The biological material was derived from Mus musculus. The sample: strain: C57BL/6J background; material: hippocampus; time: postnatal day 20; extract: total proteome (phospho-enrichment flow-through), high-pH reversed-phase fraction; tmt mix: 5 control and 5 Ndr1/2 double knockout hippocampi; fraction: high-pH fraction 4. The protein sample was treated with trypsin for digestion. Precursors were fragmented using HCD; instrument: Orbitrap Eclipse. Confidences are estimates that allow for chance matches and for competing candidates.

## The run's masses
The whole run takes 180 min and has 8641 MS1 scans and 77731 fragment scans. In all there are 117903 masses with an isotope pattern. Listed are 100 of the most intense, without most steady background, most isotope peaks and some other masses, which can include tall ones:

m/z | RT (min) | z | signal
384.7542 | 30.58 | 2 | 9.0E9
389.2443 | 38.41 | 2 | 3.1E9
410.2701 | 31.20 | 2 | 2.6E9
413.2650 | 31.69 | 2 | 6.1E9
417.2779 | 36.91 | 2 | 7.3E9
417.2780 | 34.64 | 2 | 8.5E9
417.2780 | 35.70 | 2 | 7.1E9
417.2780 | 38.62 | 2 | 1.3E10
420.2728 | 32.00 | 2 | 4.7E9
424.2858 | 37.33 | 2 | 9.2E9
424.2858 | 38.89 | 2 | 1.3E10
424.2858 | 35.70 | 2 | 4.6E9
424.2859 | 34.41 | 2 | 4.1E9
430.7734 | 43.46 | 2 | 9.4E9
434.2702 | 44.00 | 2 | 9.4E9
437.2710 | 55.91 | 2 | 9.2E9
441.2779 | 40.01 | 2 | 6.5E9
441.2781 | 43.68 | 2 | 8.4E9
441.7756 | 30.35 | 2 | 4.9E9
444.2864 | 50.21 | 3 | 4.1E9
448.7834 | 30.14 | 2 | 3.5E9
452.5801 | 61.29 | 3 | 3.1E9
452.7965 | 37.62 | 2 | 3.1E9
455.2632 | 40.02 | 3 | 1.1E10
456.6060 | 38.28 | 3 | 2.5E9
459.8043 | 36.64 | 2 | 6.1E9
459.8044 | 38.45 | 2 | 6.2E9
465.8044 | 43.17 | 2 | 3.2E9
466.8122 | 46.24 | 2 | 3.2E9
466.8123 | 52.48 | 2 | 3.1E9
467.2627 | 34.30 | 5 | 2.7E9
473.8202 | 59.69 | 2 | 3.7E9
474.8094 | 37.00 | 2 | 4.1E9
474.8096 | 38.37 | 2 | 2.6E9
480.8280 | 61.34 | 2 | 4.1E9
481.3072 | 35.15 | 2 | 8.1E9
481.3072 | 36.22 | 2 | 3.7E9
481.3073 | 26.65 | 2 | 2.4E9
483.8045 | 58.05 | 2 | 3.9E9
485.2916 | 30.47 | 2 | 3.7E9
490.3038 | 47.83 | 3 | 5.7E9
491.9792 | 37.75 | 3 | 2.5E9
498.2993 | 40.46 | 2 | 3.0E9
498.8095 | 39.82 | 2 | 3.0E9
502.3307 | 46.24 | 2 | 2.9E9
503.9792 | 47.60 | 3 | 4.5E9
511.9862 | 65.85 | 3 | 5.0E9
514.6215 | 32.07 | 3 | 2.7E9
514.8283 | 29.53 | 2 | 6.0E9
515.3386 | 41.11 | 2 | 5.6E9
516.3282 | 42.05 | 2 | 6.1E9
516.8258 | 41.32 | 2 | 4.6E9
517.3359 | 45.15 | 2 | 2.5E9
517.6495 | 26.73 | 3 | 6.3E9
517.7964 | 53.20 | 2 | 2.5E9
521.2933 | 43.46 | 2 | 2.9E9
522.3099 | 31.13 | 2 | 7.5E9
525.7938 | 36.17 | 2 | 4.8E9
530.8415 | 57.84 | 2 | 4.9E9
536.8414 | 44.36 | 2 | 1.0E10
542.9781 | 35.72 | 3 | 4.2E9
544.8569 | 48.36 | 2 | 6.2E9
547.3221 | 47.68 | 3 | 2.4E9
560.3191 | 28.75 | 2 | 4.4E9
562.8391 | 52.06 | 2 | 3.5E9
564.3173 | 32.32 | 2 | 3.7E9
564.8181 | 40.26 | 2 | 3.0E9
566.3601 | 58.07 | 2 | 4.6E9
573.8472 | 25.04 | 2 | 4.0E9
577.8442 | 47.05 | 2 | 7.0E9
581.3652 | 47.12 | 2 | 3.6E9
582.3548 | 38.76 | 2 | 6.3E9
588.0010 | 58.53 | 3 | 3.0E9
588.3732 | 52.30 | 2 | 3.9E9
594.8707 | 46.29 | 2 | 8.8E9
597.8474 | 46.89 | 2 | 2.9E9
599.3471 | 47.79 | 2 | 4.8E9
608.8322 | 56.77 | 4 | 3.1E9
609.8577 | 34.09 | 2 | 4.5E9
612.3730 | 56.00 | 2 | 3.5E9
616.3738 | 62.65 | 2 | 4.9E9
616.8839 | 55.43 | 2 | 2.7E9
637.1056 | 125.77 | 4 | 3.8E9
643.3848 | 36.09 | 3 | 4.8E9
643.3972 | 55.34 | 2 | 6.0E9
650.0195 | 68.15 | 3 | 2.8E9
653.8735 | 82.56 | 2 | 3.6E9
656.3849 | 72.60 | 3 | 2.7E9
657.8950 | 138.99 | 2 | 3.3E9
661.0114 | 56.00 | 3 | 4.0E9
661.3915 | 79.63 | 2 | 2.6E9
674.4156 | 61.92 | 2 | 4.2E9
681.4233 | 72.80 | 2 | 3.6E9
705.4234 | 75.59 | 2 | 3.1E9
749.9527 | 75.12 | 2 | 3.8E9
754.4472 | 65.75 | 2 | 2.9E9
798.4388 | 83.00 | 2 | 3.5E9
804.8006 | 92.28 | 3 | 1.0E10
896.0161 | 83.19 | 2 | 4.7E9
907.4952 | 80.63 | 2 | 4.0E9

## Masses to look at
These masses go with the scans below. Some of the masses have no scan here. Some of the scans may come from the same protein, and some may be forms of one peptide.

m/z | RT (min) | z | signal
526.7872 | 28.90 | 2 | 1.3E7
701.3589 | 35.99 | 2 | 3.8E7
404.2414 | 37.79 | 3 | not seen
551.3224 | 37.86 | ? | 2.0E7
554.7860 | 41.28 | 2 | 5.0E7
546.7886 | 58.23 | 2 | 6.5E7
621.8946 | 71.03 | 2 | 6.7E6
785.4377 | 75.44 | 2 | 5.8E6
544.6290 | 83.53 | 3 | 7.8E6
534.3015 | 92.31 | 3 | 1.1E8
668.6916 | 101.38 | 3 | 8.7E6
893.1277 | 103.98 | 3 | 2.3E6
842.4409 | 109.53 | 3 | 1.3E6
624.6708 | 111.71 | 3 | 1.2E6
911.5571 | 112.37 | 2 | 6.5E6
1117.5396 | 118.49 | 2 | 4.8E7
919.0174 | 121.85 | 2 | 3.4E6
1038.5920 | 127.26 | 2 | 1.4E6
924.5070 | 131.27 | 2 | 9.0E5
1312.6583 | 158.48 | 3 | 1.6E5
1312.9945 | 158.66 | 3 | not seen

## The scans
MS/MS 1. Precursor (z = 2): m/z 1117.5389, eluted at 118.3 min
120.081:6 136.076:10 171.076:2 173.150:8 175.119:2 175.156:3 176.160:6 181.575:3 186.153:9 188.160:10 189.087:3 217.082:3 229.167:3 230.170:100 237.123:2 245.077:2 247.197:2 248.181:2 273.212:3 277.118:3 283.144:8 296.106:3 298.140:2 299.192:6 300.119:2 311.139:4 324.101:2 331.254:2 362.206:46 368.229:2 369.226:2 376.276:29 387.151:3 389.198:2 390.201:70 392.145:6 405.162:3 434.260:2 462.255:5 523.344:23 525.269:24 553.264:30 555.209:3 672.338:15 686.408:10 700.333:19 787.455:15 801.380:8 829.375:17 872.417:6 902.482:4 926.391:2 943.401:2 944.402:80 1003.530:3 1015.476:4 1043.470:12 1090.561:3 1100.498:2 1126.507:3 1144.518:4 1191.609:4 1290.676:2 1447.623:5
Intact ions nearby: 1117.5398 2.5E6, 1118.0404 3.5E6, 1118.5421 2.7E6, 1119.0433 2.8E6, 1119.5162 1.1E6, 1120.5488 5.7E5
Peptide: [+229.1629]-C[+57.0215]YFEDVTSTDTYFK[+229.1629] 99%
Labelled peaks: 120.08 = imm F, 136.08 = imm Y, 171.08 = TS-H2O internal, 189.09 = TS internal, 217.08 = TD internal, 230.17 = whole tag, 245.08 = ED internal, 277.12 = FE internal, 283.14 = YF-CO internal, 311.14 = YF internal, 362.21 = a(1), 376.28 = y(1), 390.20 = b(1), 392.15 = FED internal, 405.16 = TSTD internal, 523.34 = y(2), 525.27 = a(2), 553.26 = b(2), 555.21 = YFED internal, 672.34 = a(3), 686.41 = y(3), 700.33 = b(3), 787.46 = y(4), 801.38 = a(4), 829.38 = b(4), 902.48 = y(5), 926.39 = b(5)-H2O, 944.40 = b(5), 1003.53 = y(6), 1015.48 = a(6), 1043.47 = b(6), 1090.56 = y(7), 1126.51 = b(7)-H2O, 1144.52 = b(7), 1191.61 = y(8), 1290.68 = y(9), 1447.62 = b(10)

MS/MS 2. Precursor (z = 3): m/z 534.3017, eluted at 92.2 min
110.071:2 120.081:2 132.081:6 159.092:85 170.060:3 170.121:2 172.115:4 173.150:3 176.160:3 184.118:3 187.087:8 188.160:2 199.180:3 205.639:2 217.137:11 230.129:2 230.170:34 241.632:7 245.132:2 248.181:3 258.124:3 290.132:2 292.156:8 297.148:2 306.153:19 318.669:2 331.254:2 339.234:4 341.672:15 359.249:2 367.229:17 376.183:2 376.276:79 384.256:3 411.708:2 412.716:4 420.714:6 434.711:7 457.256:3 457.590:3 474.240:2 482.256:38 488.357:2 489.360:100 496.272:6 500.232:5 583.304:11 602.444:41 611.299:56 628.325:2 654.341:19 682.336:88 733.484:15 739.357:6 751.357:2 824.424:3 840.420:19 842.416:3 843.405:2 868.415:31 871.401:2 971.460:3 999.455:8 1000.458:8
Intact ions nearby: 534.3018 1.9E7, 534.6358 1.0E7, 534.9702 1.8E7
Peptide: [+229.1629]-HDEAWMILK[+229.1629] 99%
Labelled peaks: 110.07 = imm H, 159.09 = imm W, 184.12 = b(1)^2, 217.14 = MI-CO internal, 230.13 = AW-CO internal, 230.17 = whole tag, 241.63 = b(2)^2, 245.13 = MI internal, 258.12 = AW internal, 297.15 = b(3)-H2O^2, 306.15 = b(3)^2, 339.23 = a(1), 341.67 = b(4)^2, 359.25 = y(1)-NH3, 367.23 = b(1), 376.28 = y(1), 434.71 = b(5)^2, 482.26 = b(2), 489.36 = y(2), 500.23 = b(6)^2, 583.30 = a(3), 602.44 = y(3), 611.30 = b(3), 654.34 = a(4), 682.34 = b(4), 733.48 = y(4), 840.42 = a(5), 868.42 = b(5), 971.46 = a(6), 999.46 = b(6), 1000.46 = b(6) 13C

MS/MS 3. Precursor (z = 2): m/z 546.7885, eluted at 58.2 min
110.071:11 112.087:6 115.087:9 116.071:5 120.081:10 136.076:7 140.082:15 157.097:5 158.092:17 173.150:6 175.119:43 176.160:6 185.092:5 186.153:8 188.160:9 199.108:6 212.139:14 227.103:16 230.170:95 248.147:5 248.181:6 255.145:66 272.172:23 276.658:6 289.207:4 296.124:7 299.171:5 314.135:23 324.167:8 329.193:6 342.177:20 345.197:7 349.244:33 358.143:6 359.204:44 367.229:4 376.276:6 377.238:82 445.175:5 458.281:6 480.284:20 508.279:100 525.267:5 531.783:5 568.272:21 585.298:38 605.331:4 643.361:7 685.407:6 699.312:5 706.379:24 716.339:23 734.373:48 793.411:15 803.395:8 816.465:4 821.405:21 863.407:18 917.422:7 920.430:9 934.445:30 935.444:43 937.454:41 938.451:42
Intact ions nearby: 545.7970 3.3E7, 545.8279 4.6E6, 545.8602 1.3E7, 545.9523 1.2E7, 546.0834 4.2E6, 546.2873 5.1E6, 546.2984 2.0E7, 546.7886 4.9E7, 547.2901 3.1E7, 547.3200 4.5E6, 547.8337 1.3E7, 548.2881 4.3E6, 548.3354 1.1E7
Peptide: [+229.1629]-FMPESPR 99%
Labelled peaks: 112.09 = imm R-NH3, 120.08 = imm F, 157.10 = SP-CO internal, 158.09 = y(1)-NH3, 175.12 = y(1), 185.09 = SP internal, 199.11 = PE-CO internal, 227.10 = PE internal, 230.17 = whole tag, 255.15 = y(2)-NH3, 272.17 = y(2), 296.12 = PES-H2O internal, 314.14 = PES internal, 342.18 = y(3)-NH3, 349.24 = a(1), 358.14 = MPE internal, 359.20 = y(3), 377.24 = b(1), 445.18 = MPES internal, 480.28 = a(2), 508.28 = b(2), 568.27 = y(5)-NH3, 585.30 = y(5), 605.33 = b(3), 699.31 = y(6)-NH3, 706.38 = a(4), 716.34 = y(6), 734.37 = b(4), 793.41 = a(5), 803.40 = b(5)-H2O, 821.41 = b(5)

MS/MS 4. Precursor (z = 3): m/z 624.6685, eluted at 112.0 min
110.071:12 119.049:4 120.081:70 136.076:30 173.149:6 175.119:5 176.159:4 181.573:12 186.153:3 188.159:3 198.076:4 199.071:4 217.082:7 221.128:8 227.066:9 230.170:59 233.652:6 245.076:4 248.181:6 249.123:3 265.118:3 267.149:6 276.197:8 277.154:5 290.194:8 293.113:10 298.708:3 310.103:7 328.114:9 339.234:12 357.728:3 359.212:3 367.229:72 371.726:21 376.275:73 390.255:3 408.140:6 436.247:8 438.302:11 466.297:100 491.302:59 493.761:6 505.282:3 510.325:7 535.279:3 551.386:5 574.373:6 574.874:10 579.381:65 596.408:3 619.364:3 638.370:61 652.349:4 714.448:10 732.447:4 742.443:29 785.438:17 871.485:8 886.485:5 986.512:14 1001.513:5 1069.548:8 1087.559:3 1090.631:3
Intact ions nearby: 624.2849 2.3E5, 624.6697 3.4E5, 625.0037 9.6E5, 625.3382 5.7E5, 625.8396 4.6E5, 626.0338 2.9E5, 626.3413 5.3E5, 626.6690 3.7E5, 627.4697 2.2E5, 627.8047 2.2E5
Peptide: no confident match

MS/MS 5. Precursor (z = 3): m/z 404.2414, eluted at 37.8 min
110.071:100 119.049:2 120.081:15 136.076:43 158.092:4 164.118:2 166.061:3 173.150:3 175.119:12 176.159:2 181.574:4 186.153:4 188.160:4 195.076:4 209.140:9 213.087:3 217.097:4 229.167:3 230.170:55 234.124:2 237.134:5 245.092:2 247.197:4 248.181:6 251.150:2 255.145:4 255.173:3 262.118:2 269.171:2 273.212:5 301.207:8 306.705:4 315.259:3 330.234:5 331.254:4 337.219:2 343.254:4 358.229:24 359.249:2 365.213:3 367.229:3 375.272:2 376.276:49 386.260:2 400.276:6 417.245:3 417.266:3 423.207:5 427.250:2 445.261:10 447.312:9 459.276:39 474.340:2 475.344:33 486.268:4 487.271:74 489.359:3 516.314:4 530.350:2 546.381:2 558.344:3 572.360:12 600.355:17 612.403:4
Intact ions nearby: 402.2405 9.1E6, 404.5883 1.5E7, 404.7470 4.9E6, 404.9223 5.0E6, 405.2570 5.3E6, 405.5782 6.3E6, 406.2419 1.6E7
Peptide: [+229.1629]-QSIHVLER 98%
Labelled peaks: 110.07 = imm H, 158.09 = y(1)-NH3, 175.12 = y(1), 230.17 = whole tag, 330.23 = a(1), 358.23 = b(1), 417.25 = y(3), 417.27 = a(2), 427.25 = y(7)^2, 445.26 = b(2), 516.31 = y(4), 530.35 = a(3), 558.34 = b(3)

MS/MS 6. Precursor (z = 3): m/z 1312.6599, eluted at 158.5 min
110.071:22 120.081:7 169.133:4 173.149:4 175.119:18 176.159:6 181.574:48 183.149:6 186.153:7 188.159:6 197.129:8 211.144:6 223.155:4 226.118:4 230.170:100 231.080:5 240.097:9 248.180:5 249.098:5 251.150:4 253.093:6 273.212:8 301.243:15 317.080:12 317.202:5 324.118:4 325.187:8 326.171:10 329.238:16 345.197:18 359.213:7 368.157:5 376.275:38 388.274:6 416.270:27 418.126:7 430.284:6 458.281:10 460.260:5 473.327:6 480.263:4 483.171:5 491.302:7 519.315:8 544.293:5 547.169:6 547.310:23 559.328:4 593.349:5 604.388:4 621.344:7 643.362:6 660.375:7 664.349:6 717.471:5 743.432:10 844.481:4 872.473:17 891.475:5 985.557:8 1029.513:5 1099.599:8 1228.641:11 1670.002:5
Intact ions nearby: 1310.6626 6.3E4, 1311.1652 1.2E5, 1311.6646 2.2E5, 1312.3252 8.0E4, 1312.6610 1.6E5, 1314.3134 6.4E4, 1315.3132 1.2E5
Peptide: [+229.1629]-VSMPVELNEPLNTLQHLC[+57.0215]EEM[+15.9949]EYSELLDK[+229.1629] picked at isotope +1 85%
Labelled peaks: 110.07 = imm H, 230.17 = whole tag, 301.24 = a(1), 325.19 = PLN internal, 326.17 = PVE internal, 329.24 = b(1), 376.28 = y(1), 388.27 = a(2), 416.27 = b(2), 491.30 = y(2), 519.32 = a(3), 547.31 = b(3), 604.39 = y(3), 717.47 = y(4), 743.43 = b(5), 844.48 = a(6), 872.47 = b(6), 985.56 = b(7), 1099.60 = b(8), 1228.64 = b(9)

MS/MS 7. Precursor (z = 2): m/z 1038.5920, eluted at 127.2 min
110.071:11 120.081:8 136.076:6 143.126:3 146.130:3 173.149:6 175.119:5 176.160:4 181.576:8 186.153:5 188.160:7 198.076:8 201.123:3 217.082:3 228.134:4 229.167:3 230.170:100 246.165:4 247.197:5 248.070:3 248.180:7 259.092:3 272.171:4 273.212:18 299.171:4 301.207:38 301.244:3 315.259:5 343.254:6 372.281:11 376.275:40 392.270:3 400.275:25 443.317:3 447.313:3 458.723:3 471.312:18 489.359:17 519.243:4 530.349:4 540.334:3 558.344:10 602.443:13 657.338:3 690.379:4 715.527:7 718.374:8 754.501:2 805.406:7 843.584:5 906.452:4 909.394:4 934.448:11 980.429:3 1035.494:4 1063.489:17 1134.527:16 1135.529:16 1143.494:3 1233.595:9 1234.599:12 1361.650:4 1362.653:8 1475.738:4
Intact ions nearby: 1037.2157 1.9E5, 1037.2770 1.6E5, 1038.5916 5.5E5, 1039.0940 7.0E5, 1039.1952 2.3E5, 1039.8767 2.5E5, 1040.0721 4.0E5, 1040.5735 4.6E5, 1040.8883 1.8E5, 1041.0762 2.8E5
Peptide: [+229.1629]-AVASC[+57.0215]SEEAVQILLK[+229.1629] 99%
Labelled peaks: 217.08 = SE internal, 228.13 = VQ internal, 230.17 = whole tag, 248.07 = SC[+57.0215] internal, 259.09 = EE internal, 273.21 = a(1), 299.17 = AVQ internal, 301.21 = b(1), 372.28 = a(2), 376.28 = y(1), 400.28 = b(2), 443.32 = a(3), 471.31 = b(3), 489.36 = y(2), 530.35 = a(4), 540.33 = b(4)-H2O, 558.34 = b(4), 602.44 = y(3), 690.38 = a(5), 715.53 = y(4), 718.37 = b(5), 805.41 = b(6), 843.58 = y(5), 906.45 = a(7), 934.45 = b(7), 1035.49 = a(8), 1063.49 = b(8), 1134.53 = b(9), 1135.53 = b(9) 13C, 1233.60 = b(10), 1234.60 = b(10) 13C, 1361.65 = b(11)

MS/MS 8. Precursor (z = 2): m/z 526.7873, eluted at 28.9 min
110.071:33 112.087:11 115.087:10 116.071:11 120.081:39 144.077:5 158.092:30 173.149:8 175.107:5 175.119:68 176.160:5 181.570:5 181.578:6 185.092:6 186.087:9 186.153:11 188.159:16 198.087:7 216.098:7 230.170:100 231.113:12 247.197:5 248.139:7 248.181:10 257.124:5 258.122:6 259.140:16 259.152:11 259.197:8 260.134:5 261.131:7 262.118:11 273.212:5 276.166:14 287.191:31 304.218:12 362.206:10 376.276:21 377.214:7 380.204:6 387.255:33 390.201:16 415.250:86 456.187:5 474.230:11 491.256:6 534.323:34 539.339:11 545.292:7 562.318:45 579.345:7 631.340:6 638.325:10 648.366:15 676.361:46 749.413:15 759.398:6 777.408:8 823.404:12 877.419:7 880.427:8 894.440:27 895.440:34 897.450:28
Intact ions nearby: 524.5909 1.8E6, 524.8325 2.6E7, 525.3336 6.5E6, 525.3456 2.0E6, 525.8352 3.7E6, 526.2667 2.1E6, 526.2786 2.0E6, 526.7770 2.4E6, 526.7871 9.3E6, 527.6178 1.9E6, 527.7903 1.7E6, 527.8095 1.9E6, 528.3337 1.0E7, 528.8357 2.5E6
Peptide: [+229.1629]-GQFNTTR 99%
Labelled peaks: 112.09 = imm R-NH3, 120.08 = imm F, 158.09 = y(1)-NH3, 175.12 = y(1), 198.09 = NT-H2O internal, 216.10 = NT internal, 230.17 = whole tag, 259.14 = y(2)-NH3, 259.20 = a(1), 262.12 = FN internal, 276.17 = y(2), 287.19 = b(1), 377.21 = y(3), 387.26 = a(2), 415.25 = b(2), 474.23 = y(4)-NH3, 491.26 = y(4), 534.32 = a(3), 545.29 = b(3)-NH3, 562.32 = b(3), 638.33 = y(5), 648.37 = a(4), 676.36 = b(4), 749.41 = a(5), 759.40 = b(5)-H2O, 777.41 = b(5)

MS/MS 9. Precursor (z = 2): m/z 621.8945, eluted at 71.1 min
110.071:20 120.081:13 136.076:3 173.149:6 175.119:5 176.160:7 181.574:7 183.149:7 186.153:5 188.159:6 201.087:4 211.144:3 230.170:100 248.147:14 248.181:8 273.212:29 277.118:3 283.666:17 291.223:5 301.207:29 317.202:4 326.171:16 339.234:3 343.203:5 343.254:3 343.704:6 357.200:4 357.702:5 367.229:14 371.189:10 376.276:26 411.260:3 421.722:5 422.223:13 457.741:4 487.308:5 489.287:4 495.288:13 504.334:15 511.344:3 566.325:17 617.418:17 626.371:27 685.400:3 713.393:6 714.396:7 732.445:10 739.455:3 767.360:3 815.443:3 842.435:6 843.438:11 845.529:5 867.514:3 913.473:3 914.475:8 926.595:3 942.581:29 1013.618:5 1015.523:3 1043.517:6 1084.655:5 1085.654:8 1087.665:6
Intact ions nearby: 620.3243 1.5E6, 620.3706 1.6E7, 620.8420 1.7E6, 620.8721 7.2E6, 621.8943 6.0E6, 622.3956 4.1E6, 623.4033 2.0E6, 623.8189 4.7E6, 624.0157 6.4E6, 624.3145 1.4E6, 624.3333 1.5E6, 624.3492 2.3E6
Peptide: [+229.1629]-APLDIQK[+229.1629] 99%
Labelled peaks: 230.17 = whole tag, 273.21 = a(1), 301.21 = b(1), 326.17 = PLD internal, 376.28 = y(1), 487.31 = y(2)-NH3, 504.33 = y(2), 511.34 = b(3), 617.42 = y(3), 626.37 = b(4), 732.45 = y(4), 739.46 = b(5), 845.53 = y(5), 867.51 = b(6), 942.58 = y(6)

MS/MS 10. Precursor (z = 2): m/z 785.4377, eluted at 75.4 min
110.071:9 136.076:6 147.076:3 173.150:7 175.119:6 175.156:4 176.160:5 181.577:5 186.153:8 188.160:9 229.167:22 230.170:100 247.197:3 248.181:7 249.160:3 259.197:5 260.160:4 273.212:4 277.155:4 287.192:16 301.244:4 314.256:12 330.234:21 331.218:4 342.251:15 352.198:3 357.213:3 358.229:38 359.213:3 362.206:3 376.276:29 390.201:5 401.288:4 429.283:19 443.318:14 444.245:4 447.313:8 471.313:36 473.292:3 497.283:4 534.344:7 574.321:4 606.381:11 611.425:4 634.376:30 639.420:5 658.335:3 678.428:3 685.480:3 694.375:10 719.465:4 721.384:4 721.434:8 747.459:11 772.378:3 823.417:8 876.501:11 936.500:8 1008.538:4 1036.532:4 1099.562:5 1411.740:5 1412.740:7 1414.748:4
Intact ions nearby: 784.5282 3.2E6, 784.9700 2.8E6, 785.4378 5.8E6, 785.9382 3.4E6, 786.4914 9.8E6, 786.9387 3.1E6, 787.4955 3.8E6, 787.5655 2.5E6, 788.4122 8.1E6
Peptide: [+229.1629]-GALYLEC[+57.0215]SAK[+229.1629] 99%
Labelled peaks: 136.08 = imm Y, 230.17 = whole tag, 249.16 = LY-CO internal, 259.20 = a(1), 277.16 = LY internal, 287.19 = b(1), 330.23 = a(2), 358.23 = b(2), 376.28 = y(1), 443.32 = a(3), 447.31 = y(2), 471.31 = b(3), 534.34 = y(3), 606.38 = a(4), 634.38 = b(4), 694.38 = y(4), 719.47 = a(5), 747.46 = b(5), 823.42 = y(5), 876.50 = b(6), 936.50 = y(6), 1008.54 = a(7), 1036.53 = b(7), 1099.56 = y(7)

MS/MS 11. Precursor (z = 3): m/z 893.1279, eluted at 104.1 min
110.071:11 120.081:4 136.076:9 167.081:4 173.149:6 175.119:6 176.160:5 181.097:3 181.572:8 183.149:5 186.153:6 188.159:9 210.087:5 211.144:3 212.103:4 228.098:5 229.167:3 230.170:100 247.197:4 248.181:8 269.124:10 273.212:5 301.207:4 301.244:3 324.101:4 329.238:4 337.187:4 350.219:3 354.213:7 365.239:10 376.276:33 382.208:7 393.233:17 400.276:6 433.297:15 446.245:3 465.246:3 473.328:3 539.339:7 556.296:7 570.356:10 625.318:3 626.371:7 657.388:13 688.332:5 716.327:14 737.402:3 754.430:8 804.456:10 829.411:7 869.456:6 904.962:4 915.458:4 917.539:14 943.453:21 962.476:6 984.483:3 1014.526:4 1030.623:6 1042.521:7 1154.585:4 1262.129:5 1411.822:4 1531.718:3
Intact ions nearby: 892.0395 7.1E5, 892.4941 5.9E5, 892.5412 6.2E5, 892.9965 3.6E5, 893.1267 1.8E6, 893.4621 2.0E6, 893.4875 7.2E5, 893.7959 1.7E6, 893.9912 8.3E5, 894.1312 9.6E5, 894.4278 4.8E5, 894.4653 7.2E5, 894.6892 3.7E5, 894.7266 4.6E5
Peptide: [+229.1629]-YYC[+57.0215]LNVPLRDGIDDQSYK[+229.1629] 99%
Labelled peaks: 136.08 = imm Y, 230.17 = whole tag, 365.24 = a(1), 376.28 = y(1), 393.23 = b(1), 539.34 = y(2), 556.30 = b(2), 626.37 = y(3), 688.33 = a(3), 716.33 = b(3), 737.40 = y(4)-NH3, 754.43 = y(4), 829.41 = b(4), 869.46 = y(5), 904.96 = b(13)^2, 915.46 = a(5), 943.45 = b(5), 962.48 = b(14)^2, 984.48 = y(6), 1014.53 = a(6), 1042.52 = b(6), 1154.59 = y(8)

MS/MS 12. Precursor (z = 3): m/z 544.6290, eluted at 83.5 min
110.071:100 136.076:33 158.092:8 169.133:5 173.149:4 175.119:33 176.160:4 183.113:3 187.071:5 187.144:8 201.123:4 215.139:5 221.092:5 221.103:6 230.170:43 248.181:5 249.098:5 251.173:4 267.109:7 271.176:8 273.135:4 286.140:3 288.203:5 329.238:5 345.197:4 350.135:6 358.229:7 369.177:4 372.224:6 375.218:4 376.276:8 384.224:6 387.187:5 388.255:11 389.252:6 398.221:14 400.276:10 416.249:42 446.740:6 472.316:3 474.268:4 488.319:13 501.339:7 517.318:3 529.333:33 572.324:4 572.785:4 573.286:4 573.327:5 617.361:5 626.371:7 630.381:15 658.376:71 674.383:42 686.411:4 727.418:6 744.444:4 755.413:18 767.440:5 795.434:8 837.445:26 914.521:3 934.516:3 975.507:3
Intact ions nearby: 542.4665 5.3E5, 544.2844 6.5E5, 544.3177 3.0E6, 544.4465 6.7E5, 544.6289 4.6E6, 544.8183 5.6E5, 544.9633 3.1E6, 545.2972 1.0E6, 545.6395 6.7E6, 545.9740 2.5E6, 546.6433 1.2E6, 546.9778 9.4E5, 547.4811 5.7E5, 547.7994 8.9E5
Peptide: [+229.1629]-WIEHYGEVTLR 99%
Labelled peaks: 110.07 = imm H, 136.08 = imm Y, 158.09 = y(1)-NH3, 175.12 = y(1), 183.11 = VT-H2O internal, 187.07 = GE internal, 187.14 = TL-CO internal, 201.12 = VT internal, 215.14 = TL internal, 221.09 = YG internal, 230.17 = whole tag, 249.10 = EH-H2O internal, 267.11 = EH internal, 271.18 = y(2)-NH3, 286.14 = GEV internal, 288.20 = y(2), 350.14 = YGE internal, 372.22 = y(3)-NH3, 387.19 = GEVT internal, 388.26 = a(1), 389.25 = y(3), 398.22 = b(4)^2, 416.25 = b(1), 488.32 = y(4), 501.34 = a(2), 529.33 = b(2), 572.79 = b(7)^2, 573.29 = b(7)^2 13C, 617.36 = y(5), 630.38 = a(3), 658.38 = b(3), 674.38 = y(6), 767.44 = a(4), 795.43 = b(4), 837.45 = y(7)

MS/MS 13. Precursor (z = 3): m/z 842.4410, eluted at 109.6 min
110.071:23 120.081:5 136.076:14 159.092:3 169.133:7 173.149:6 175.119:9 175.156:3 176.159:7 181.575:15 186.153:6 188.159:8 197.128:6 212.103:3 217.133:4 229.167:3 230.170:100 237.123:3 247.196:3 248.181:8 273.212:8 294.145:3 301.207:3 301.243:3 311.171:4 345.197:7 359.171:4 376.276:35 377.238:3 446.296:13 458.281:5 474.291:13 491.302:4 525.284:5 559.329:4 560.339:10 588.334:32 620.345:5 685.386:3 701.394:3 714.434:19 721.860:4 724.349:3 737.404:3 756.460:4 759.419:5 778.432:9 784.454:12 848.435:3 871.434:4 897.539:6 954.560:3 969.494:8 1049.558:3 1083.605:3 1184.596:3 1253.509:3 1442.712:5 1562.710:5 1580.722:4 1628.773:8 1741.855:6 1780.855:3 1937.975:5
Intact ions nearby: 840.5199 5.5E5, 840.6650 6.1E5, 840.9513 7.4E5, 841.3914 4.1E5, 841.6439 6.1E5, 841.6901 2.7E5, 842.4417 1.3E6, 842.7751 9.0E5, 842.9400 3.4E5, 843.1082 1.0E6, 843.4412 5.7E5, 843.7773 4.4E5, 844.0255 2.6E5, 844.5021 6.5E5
Peptide: [+229.1629]-PFNPVLGETYEC[+57.0215]IREDK[+229.1629] 99%
Labelled peaks: 120.08 = imm F, 136.08 = imm Y, 230.17 = whole tag, 311.17 = NPV internal, 359.17 = FNP internal, 376.28 = y(1), 446.30 = a(2), 474.29 = b(2), 491.30 = y(2), 525.28 = y(6)^2, 560.34 = a(3), 588.33 = b(3), 620.35 = y(3), 685.39 = b(4), 721.86 = y(9)^2, 756.46 = a(5), 759.42 = y(4)-NH3, 784.45 = b(5), 871.43 = y(12)^2, 897.54 = b(6), 954.56 = b(7), 969.49 = y(14)^2, 1049.56 = y(6), 1083.61 = b(8), 1442.71 = y(9), 1628.77 = y(11), 1741.86 = y(12), 1937.98 = y(14)

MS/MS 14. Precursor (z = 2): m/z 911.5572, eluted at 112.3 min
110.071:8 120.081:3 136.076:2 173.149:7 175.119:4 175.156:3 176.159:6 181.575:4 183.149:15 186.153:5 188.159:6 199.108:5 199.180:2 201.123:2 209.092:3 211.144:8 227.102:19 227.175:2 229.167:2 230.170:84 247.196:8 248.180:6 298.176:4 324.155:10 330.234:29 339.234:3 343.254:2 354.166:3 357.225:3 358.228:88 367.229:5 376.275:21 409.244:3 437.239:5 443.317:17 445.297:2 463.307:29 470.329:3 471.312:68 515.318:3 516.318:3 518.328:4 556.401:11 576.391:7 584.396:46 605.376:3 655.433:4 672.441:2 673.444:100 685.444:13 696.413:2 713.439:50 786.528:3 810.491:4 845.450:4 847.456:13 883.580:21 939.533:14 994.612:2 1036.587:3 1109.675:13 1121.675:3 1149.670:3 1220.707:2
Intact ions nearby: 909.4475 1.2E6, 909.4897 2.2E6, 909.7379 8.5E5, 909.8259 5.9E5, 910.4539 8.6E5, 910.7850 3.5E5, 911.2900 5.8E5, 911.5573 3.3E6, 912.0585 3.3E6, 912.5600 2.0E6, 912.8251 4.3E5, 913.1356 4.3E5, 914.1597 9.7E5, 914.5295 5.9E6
Peptide: [+229.1629]-QLLEPEPIPLSK[+229.1629] 99%
Labelled peaks: 183.15 = PI-CO internal, 199.11 = EP-CO internal, 199.18 = LL-CO internal, 201.12 = LS internal, 209.09 = EP-H2O internal, 211.14 = PI internal, 227.10 = EP internal, 227.18 = LL internal, 230.17 = whole tag, 298.18 = PLS internal, 324.16 = PEP internal, 330.23 = a(1), 358.23 = b(1), 376.28 = y(1), 437.24 = PEPI internal, 443.32 = a(2), 445.30 = y(2)-H2O, 463.31 = y(2), 471.31 = b(2), 556.40 = a(3), 576.39 = y(3), 584.40 = b(3), 655.43 = y(4)-H2O, 673.44 = y(4), 685.44 = a(4), 696.41 = b(4)-NH3, 713.44 = b(4), 786.53 = y(5), 810.49 = b(5), 883.58 = y(6), 939.53 = b(6), 994.61 = y(7)-H2O, 1036.59 = b(7), 1109.68 = y(8), 1121.68 = a(8), 1149.67 = b(8), 1220.71 = y(9)-H2O

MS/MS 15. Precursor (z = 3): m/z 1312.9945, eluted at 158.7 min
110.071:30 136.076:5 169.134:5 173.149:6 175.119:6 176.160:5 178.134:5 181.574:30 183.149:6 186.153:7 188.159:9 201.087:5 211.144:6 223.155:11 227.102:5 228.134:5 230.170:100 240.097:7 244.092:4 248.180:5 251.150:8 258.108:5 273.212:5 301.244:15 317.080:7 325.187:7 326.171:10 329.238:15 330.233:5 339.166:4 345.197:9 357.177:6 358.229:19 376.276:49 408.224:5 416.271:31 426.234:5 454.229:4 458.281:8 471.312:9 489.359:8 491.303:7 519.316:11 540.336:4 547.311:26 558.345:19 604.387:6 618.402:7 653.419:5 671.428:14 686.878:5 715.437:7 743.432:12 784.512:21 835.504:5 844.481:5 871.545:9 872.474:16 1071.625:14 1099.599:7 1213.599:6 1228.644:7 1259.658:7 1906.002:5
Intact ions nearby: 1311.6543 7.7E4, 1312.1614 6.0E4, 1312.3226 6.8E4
Peptide: [+229.1629]-VSMPVELNEPLNTLQHLC[+57.0215]EEM[+15.9949]EYSELLDK[+229.1629] picked at isotope +2 85%
Labelled peaks: 110.07 = imm H, 136.08 = imm Y, 230.17 = whole tag, 301.24 = a(1), 325.19 = PLN internal, 326.17 = PVE internal, 329.24 = b(1), 339.17 = ELN-H2O internal, 357.18 = ELN internal, 376.28 = y(1), 416.27 = b(2), 426.23 = PLNT internal, 454.23 = LNEP internal, 491.30 = y(2), 519.32 = a(3), 547.31 = b(3), 604.39 = y(3), 715.44 = a(5), 743.43 = b(5), 844.48 = a(6), 872.47 = b(6), 1099.60 = b(8), 1228.64 = b(9)

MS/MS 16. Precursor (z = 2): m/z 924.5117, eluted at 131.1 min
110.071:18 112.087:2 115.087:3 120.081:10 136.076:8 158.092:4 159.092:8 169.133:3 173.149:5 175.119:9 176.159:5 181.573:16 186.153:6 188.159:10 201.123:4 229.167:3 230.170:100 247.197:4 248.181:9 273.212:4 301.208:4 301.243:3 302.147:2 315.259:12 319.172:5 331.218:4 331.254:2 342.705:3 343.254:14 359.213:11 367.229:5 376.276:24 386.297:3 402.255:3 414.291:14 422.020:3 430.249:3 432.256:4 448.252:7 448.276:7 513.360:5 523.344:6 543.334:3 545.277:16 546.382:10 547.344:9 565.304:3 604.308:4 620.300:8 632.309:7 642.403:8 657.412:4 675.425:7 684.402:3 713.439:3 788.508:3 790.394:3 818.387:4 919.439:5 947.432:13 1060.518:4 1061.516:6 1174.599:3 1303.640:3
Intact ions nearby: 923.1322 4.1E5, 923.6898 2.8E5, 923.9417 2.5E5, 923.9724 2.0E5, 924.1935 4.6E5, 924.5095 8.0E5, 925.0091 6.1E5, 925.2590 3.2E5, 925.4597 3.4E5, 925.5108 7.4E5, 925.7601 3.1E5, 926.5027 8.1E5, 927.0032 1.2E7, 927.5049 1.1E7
Peptide: [+229.1629]-EADSWEIIEGLK[+229.1629] 99%
Labelled peaks: 159.09 = imm W, 230.17 = whole tag, 331.22 = a(1), 359.21 = b(1), 376.28 = y(1), 402.26 = a(2), 430.25 = b(2), 545.28 = b(3), 546.38 = y(3), 632.31 = b(4), 657.41 = y(4)-H2O, 675.43 = y(4), 788.51 = y(5), 790.39 = a(5), 818.39 = b(5), 919.44 = a(6), 947.43 = b(6), 1060.52 = b(7)

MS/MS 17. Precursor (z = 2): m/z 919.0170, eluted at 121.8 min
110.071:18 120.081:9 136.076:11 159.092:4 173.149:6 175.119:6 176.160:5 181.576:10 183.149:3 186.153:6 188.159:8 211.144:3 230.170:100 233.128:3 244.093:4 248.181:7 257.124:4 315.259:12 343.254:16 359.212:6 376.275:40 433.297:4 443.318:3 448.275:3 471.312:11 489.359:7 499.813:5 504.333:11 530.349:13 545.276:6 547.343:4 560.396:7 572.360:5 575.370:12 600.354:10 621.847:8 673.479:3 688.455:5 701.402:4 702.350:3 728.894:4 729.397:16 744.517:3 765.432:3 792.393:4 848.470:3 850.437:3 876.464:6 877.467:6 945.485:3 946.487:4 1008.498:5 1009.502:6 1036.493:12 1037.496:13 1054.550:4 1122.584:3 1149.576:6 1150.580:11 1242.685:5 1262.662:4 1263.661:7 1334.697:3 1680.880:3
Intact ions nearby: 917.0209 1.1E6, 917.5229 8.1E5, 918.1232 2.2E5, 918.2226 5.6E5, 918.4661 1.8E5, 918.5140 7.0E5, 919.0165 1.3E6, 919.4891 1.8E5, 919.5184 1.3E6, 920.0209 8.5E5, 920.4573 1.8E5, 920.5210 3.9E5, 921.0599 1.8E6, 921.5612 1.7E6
Peptide: [+229.1629]-LQEEFC[+57.0215]LIAQK[+229.1629] 99%
Labelled peaks: 120.08 = imm F, 230.17 = whole tag, 315.26 = a(1), 343.25 = b(1), 376.28 = y(1), 443.32 = a(2), 471.31 = b(2), 504.33 = y(2), 572.36 = a(3), 575.37 = y(3), 600.35 = b(3), 688.46 = y(4), 701.40 = a(4), 729.40 = b(4), 848.47 = a(5), 876.46 = b(5), 877.47 = b(5) 13C, 1008.50 = a(6), 1009.50 = a(6) 13C, 1036.49 = b(6), 1037.50 = b(6) 13C, 1149.58 = b(7), 1262.66 = b(8)

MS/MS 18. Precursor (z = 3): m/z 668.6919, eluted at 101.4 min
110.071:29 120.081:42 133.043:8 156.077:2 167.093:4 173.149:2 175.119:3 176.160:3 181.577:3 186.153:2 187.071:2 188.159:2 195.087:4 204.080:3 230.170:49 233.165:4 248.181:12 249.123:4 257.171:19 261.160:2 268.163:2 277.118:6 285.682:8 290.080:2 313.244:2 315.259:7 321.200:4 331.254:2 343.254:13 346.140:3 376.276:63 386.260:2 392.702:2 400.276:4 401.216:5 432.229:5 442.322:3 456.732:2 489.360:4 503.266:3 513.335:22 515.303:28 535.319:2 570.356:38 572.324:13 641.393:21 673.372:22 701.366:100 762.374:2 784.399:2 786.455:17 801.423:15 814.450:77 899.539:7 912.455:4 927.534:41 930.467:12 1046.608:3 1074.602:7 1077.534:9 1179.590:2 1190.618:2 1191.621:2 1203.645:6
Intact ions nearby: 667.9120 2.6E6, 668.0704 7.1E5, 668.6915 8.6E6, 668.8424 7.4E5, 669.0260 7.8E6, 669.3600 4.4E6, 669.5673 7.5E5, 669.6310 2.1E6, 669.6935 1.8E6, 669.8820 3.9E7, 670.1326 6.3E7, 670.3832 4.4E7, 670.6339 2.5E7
Peptide: [+229.1629]-LGDGELLFEC[+57.0215]AGHK[+229.1629] 99%
Labelled peaks: 110.07 = imm H, 120.08 = imm F, 133.04 = imm C(cam), 167.09 = GH-CO internal, 187.07 = GE internal, 195.09 = GH internal, 230.17 = whole tag, 233.17 = LF-CO internal, 249.12 = FE-CO internal, 257.17 = y(2)^2, 261.16 = LF internal, 277.12 = FE internal, 285.68 = y(3)^2, 290.08 = EC[+57.0215] internal, 315.26 = a(1), 321.20 = y(4)^2, 343.25 = b(1), 376.28 = y(1), 392.70 = y(5)-NH3^2, 400.28 = b(2), 401.22 = y(5)^2, 456.73 = y(6)-H2O^2, 513.34 = y(2), 515.30 = b(3), 570.36 = y(3), 572.32 = b(4), 641.39 = y(4), 673.37 = a(5), 701.37 = b(5), 784.40 = y(5)-NH3, 786.46 = a(6), 801.42 = y(5), 814.45 = b(6), 899.54 = a(7), 912.46 = y(6)-H2O, 927.53 = b(7), 930.47 = y(6), 1046.61 = a(8), 1074.60 = b(8), 1077.53 = y(7), 1190.62 = y(8), 1191.62 = y(8) 13C, 1203.65 = b(9)

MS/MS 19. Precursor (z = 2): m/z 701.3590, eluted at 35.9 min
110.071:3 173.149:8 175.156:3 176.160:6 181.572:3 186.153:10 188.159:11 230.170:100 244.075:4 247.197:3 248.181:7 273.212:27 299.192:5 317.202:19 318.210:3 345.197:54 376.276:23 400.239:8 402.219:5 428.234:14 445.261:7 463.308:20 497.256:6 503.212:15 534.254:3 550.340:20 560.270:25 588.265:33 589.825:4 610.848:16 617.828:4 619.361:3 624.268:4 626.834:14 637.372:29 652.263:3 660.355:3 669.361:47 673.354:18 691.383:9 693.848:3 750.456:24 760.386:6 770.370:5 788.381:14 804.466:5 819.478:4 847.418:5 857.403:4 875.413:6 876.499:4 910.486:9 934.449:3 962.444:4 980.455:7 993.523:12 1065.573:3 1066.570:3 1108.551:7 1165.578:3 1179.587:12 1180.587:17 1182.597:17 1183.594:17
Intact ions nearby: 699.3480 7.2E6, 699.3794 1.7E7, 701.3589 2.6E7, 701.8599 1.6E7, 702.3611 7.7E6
Peptide: [+229.1629]-DM[+15.9949]C[+57.0215]LSSSK[+229.1629] 99%
Labelled peaks: 230.17 = whole tag, 317.20 = a(1), 345.20 = b(1), 376.28 = y(1), 428.23 = b(2)-CH4SO, 463.31 = y(2), 550.34 = y(3), 588.27 = b(3)-CH4SO, 619.36 = y(4)-H2O, 624.27 = a(3), 637.37 = y(4), 652.26 = b(3), 669.36 = parent-CH4SO^2, 750.46 = y(5), 788.38 = b(5)-CH4SO, 875.41 = b(6)-CH4SO, 910.49 = y(6), 962.44 = b(7)-CH4SO, 993.52 = y(7)-CH4SO

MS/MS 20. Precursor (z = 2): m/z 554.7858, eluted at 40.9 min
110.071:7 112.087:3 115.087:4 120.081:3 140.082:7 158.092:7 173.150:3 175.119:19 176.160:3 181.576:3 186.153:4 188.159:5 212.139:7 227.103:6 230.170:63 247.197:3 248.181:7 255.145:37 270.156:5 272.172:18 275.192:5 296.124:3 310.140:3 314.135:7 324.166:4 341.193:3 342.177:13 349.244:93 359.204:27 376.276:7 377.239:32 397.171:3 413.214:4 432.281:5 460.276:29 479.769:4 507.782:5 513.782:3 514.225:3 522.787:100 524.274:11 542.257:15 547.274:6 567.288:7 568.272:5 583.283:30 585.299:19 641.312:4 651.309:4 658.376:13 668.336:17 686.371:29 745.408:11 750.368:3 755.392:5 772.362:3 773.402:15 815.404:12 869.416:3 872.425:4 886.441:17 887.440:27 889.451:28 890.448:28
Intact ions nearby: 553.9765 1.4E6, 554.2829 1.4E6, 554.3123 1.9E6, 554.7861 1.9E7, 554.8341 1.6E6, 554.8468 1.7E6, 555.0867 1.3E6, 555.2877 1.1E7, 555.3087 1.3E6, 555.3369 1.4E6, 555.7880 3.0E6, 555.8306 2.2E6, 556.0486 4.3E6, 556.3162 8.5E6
Relative to scan 3, this peptide measures about 15.99 Da heavier. The peaks in common include scan 3's b(1), y(1), y(2), y(3) and y(5). Shifted by that mass: scan 3's b(2) to 524.27, b(4) to 750.37.
Peptide: [+229.1629]-FM[+15.9949]PESPR 99%
Labelled peaks: 112.09 = imm R-NH3, 120.08 = imm F, 158.09 = y(1)-NH3, 175.12 = y(1), 230.17 = whole tag, 255.15 = y(2)-NH3, 272.17 = y(2), 296.12 = PES-H2O internal, 314.14 = PES internal, 341.19 = y(3)-H2O, 342.18 = y(3)-NH3, 349.24 = a(1), 359.20 = y(3), 377.24 = b(1), 460.28 = b(2)-CH4SO, 522.79 = parent-CH4SO^2, 524.27 = b(2), 567.29 = y(5)-H2O, 568.27 = y(5)-NH3, 585.30 = y(5), 668.34 = y(6)-CH4SO, 686.37 = b(4)-CH4SO, 750.37 = b(4), 773.40 = b(5)-CH4SO

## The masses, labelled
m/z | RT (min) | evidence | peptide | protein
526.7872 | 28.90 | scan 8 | [+229.1629]-GQFNTTR | Osbpl6
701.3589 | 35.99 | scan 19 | [+229.1629]-DM[+15.9949]C[+57.0215]LSSSK[+229.1629] | Sv2b
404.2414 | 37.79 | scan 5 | [+229.1629]-QSIHVLER | Osbpl6
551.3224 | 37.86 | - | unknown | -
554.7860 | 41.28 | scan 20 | [+229.1629]-FM[+15.9949]PESPR | Sv2b (or a close relative)
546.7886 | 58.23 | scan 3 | [+229.1629]-FMPESPR | Sv2b (or a close relative)
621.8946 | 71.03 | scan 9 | [+229.1629]-APLDIQK[+229.1629] | Osbpl6
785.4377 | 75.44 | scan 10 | [+229.1629]-GALYLEC[+57.0215]SAK[+229.1629] | Rhof
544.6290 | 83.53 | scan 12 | [+229.1629]-WIEHYGEVTLR | Osbpl6
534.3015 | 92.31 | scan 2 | [+229.1629]-HDEAWMILK[+229.1629] | Sv2b (or a close relative)
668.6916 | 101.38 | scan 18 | [+229.1629]-LGDGELLFEC[+57.0215]AGHK[+229.1629] | Aamp
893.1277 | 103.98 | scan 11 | [+229.1629]-YYC[+57.0215]LNVPLRDGIDDQSYK[+229.1629] | Hdac3
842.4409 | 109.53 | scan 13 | [+229.1629]-PFNPVLGETYEC[+57.0215]IREDK[+229.1629] | Osbpl6
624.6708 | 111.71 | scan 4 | unknown | -
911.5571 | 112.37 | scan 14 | [+229.1629]-QLLEPEPIPLSK[+229.1629] | Osbpl6
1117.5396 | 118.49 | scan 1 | [+229.1629]-C[+57.0215]YFEDVTSTDTYFK[+229.1629] | Sv2b
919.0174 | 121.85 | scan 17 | [+229.1629]-LQEEFC[+57.0215]LIAQK[+229.1629] | Osbpl6
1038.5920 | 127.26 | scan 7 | [+229.1629]-AVASC[+57.0215]SEEAVQILLK[+229.1629] | Ankrd28
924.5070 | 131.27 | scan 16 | [+229.1629]-EADSWEIIEGLK[+229.1629] | Osbpl6
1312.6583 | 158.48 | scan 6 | [+229.1629]-VSMPVELNEPLNTLQHLC[+57.0215]EEM[+15.9949]EYSELLDK[+229.1629] picked at isotope +1 | Osbpl6
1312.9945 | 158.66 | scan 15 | [+229.1629]-VSMPVELNEPLNTLQHLC[+57.0215]EEM[+15.9949]EYSELLDK[+229.1629] picked at isotope +2 | Osbpl6

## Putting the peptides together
- Scans 1, 2, 3, 19 and 20: 4 peptides of Synaptic vesicle glycoprotein 2B (Sv2b, Q8BG39). These scans cover residues 139-146, 296-302, 310-318 and 477-490 of its 683 residues. 2 of the peptides could also come from a close relative.
- Scans 5, 6, 8, 9, 12, 13, 14, 15, 16 and 17: 9 peptides of Oxysterol-binding protein-related protein 6 (Osbpl6, Q8BXR9). These scans cover residues 34-41, 54-77, 121-127, 336-342, 399-409, 611-639, 672-688 and 767-777 of its 959 residues.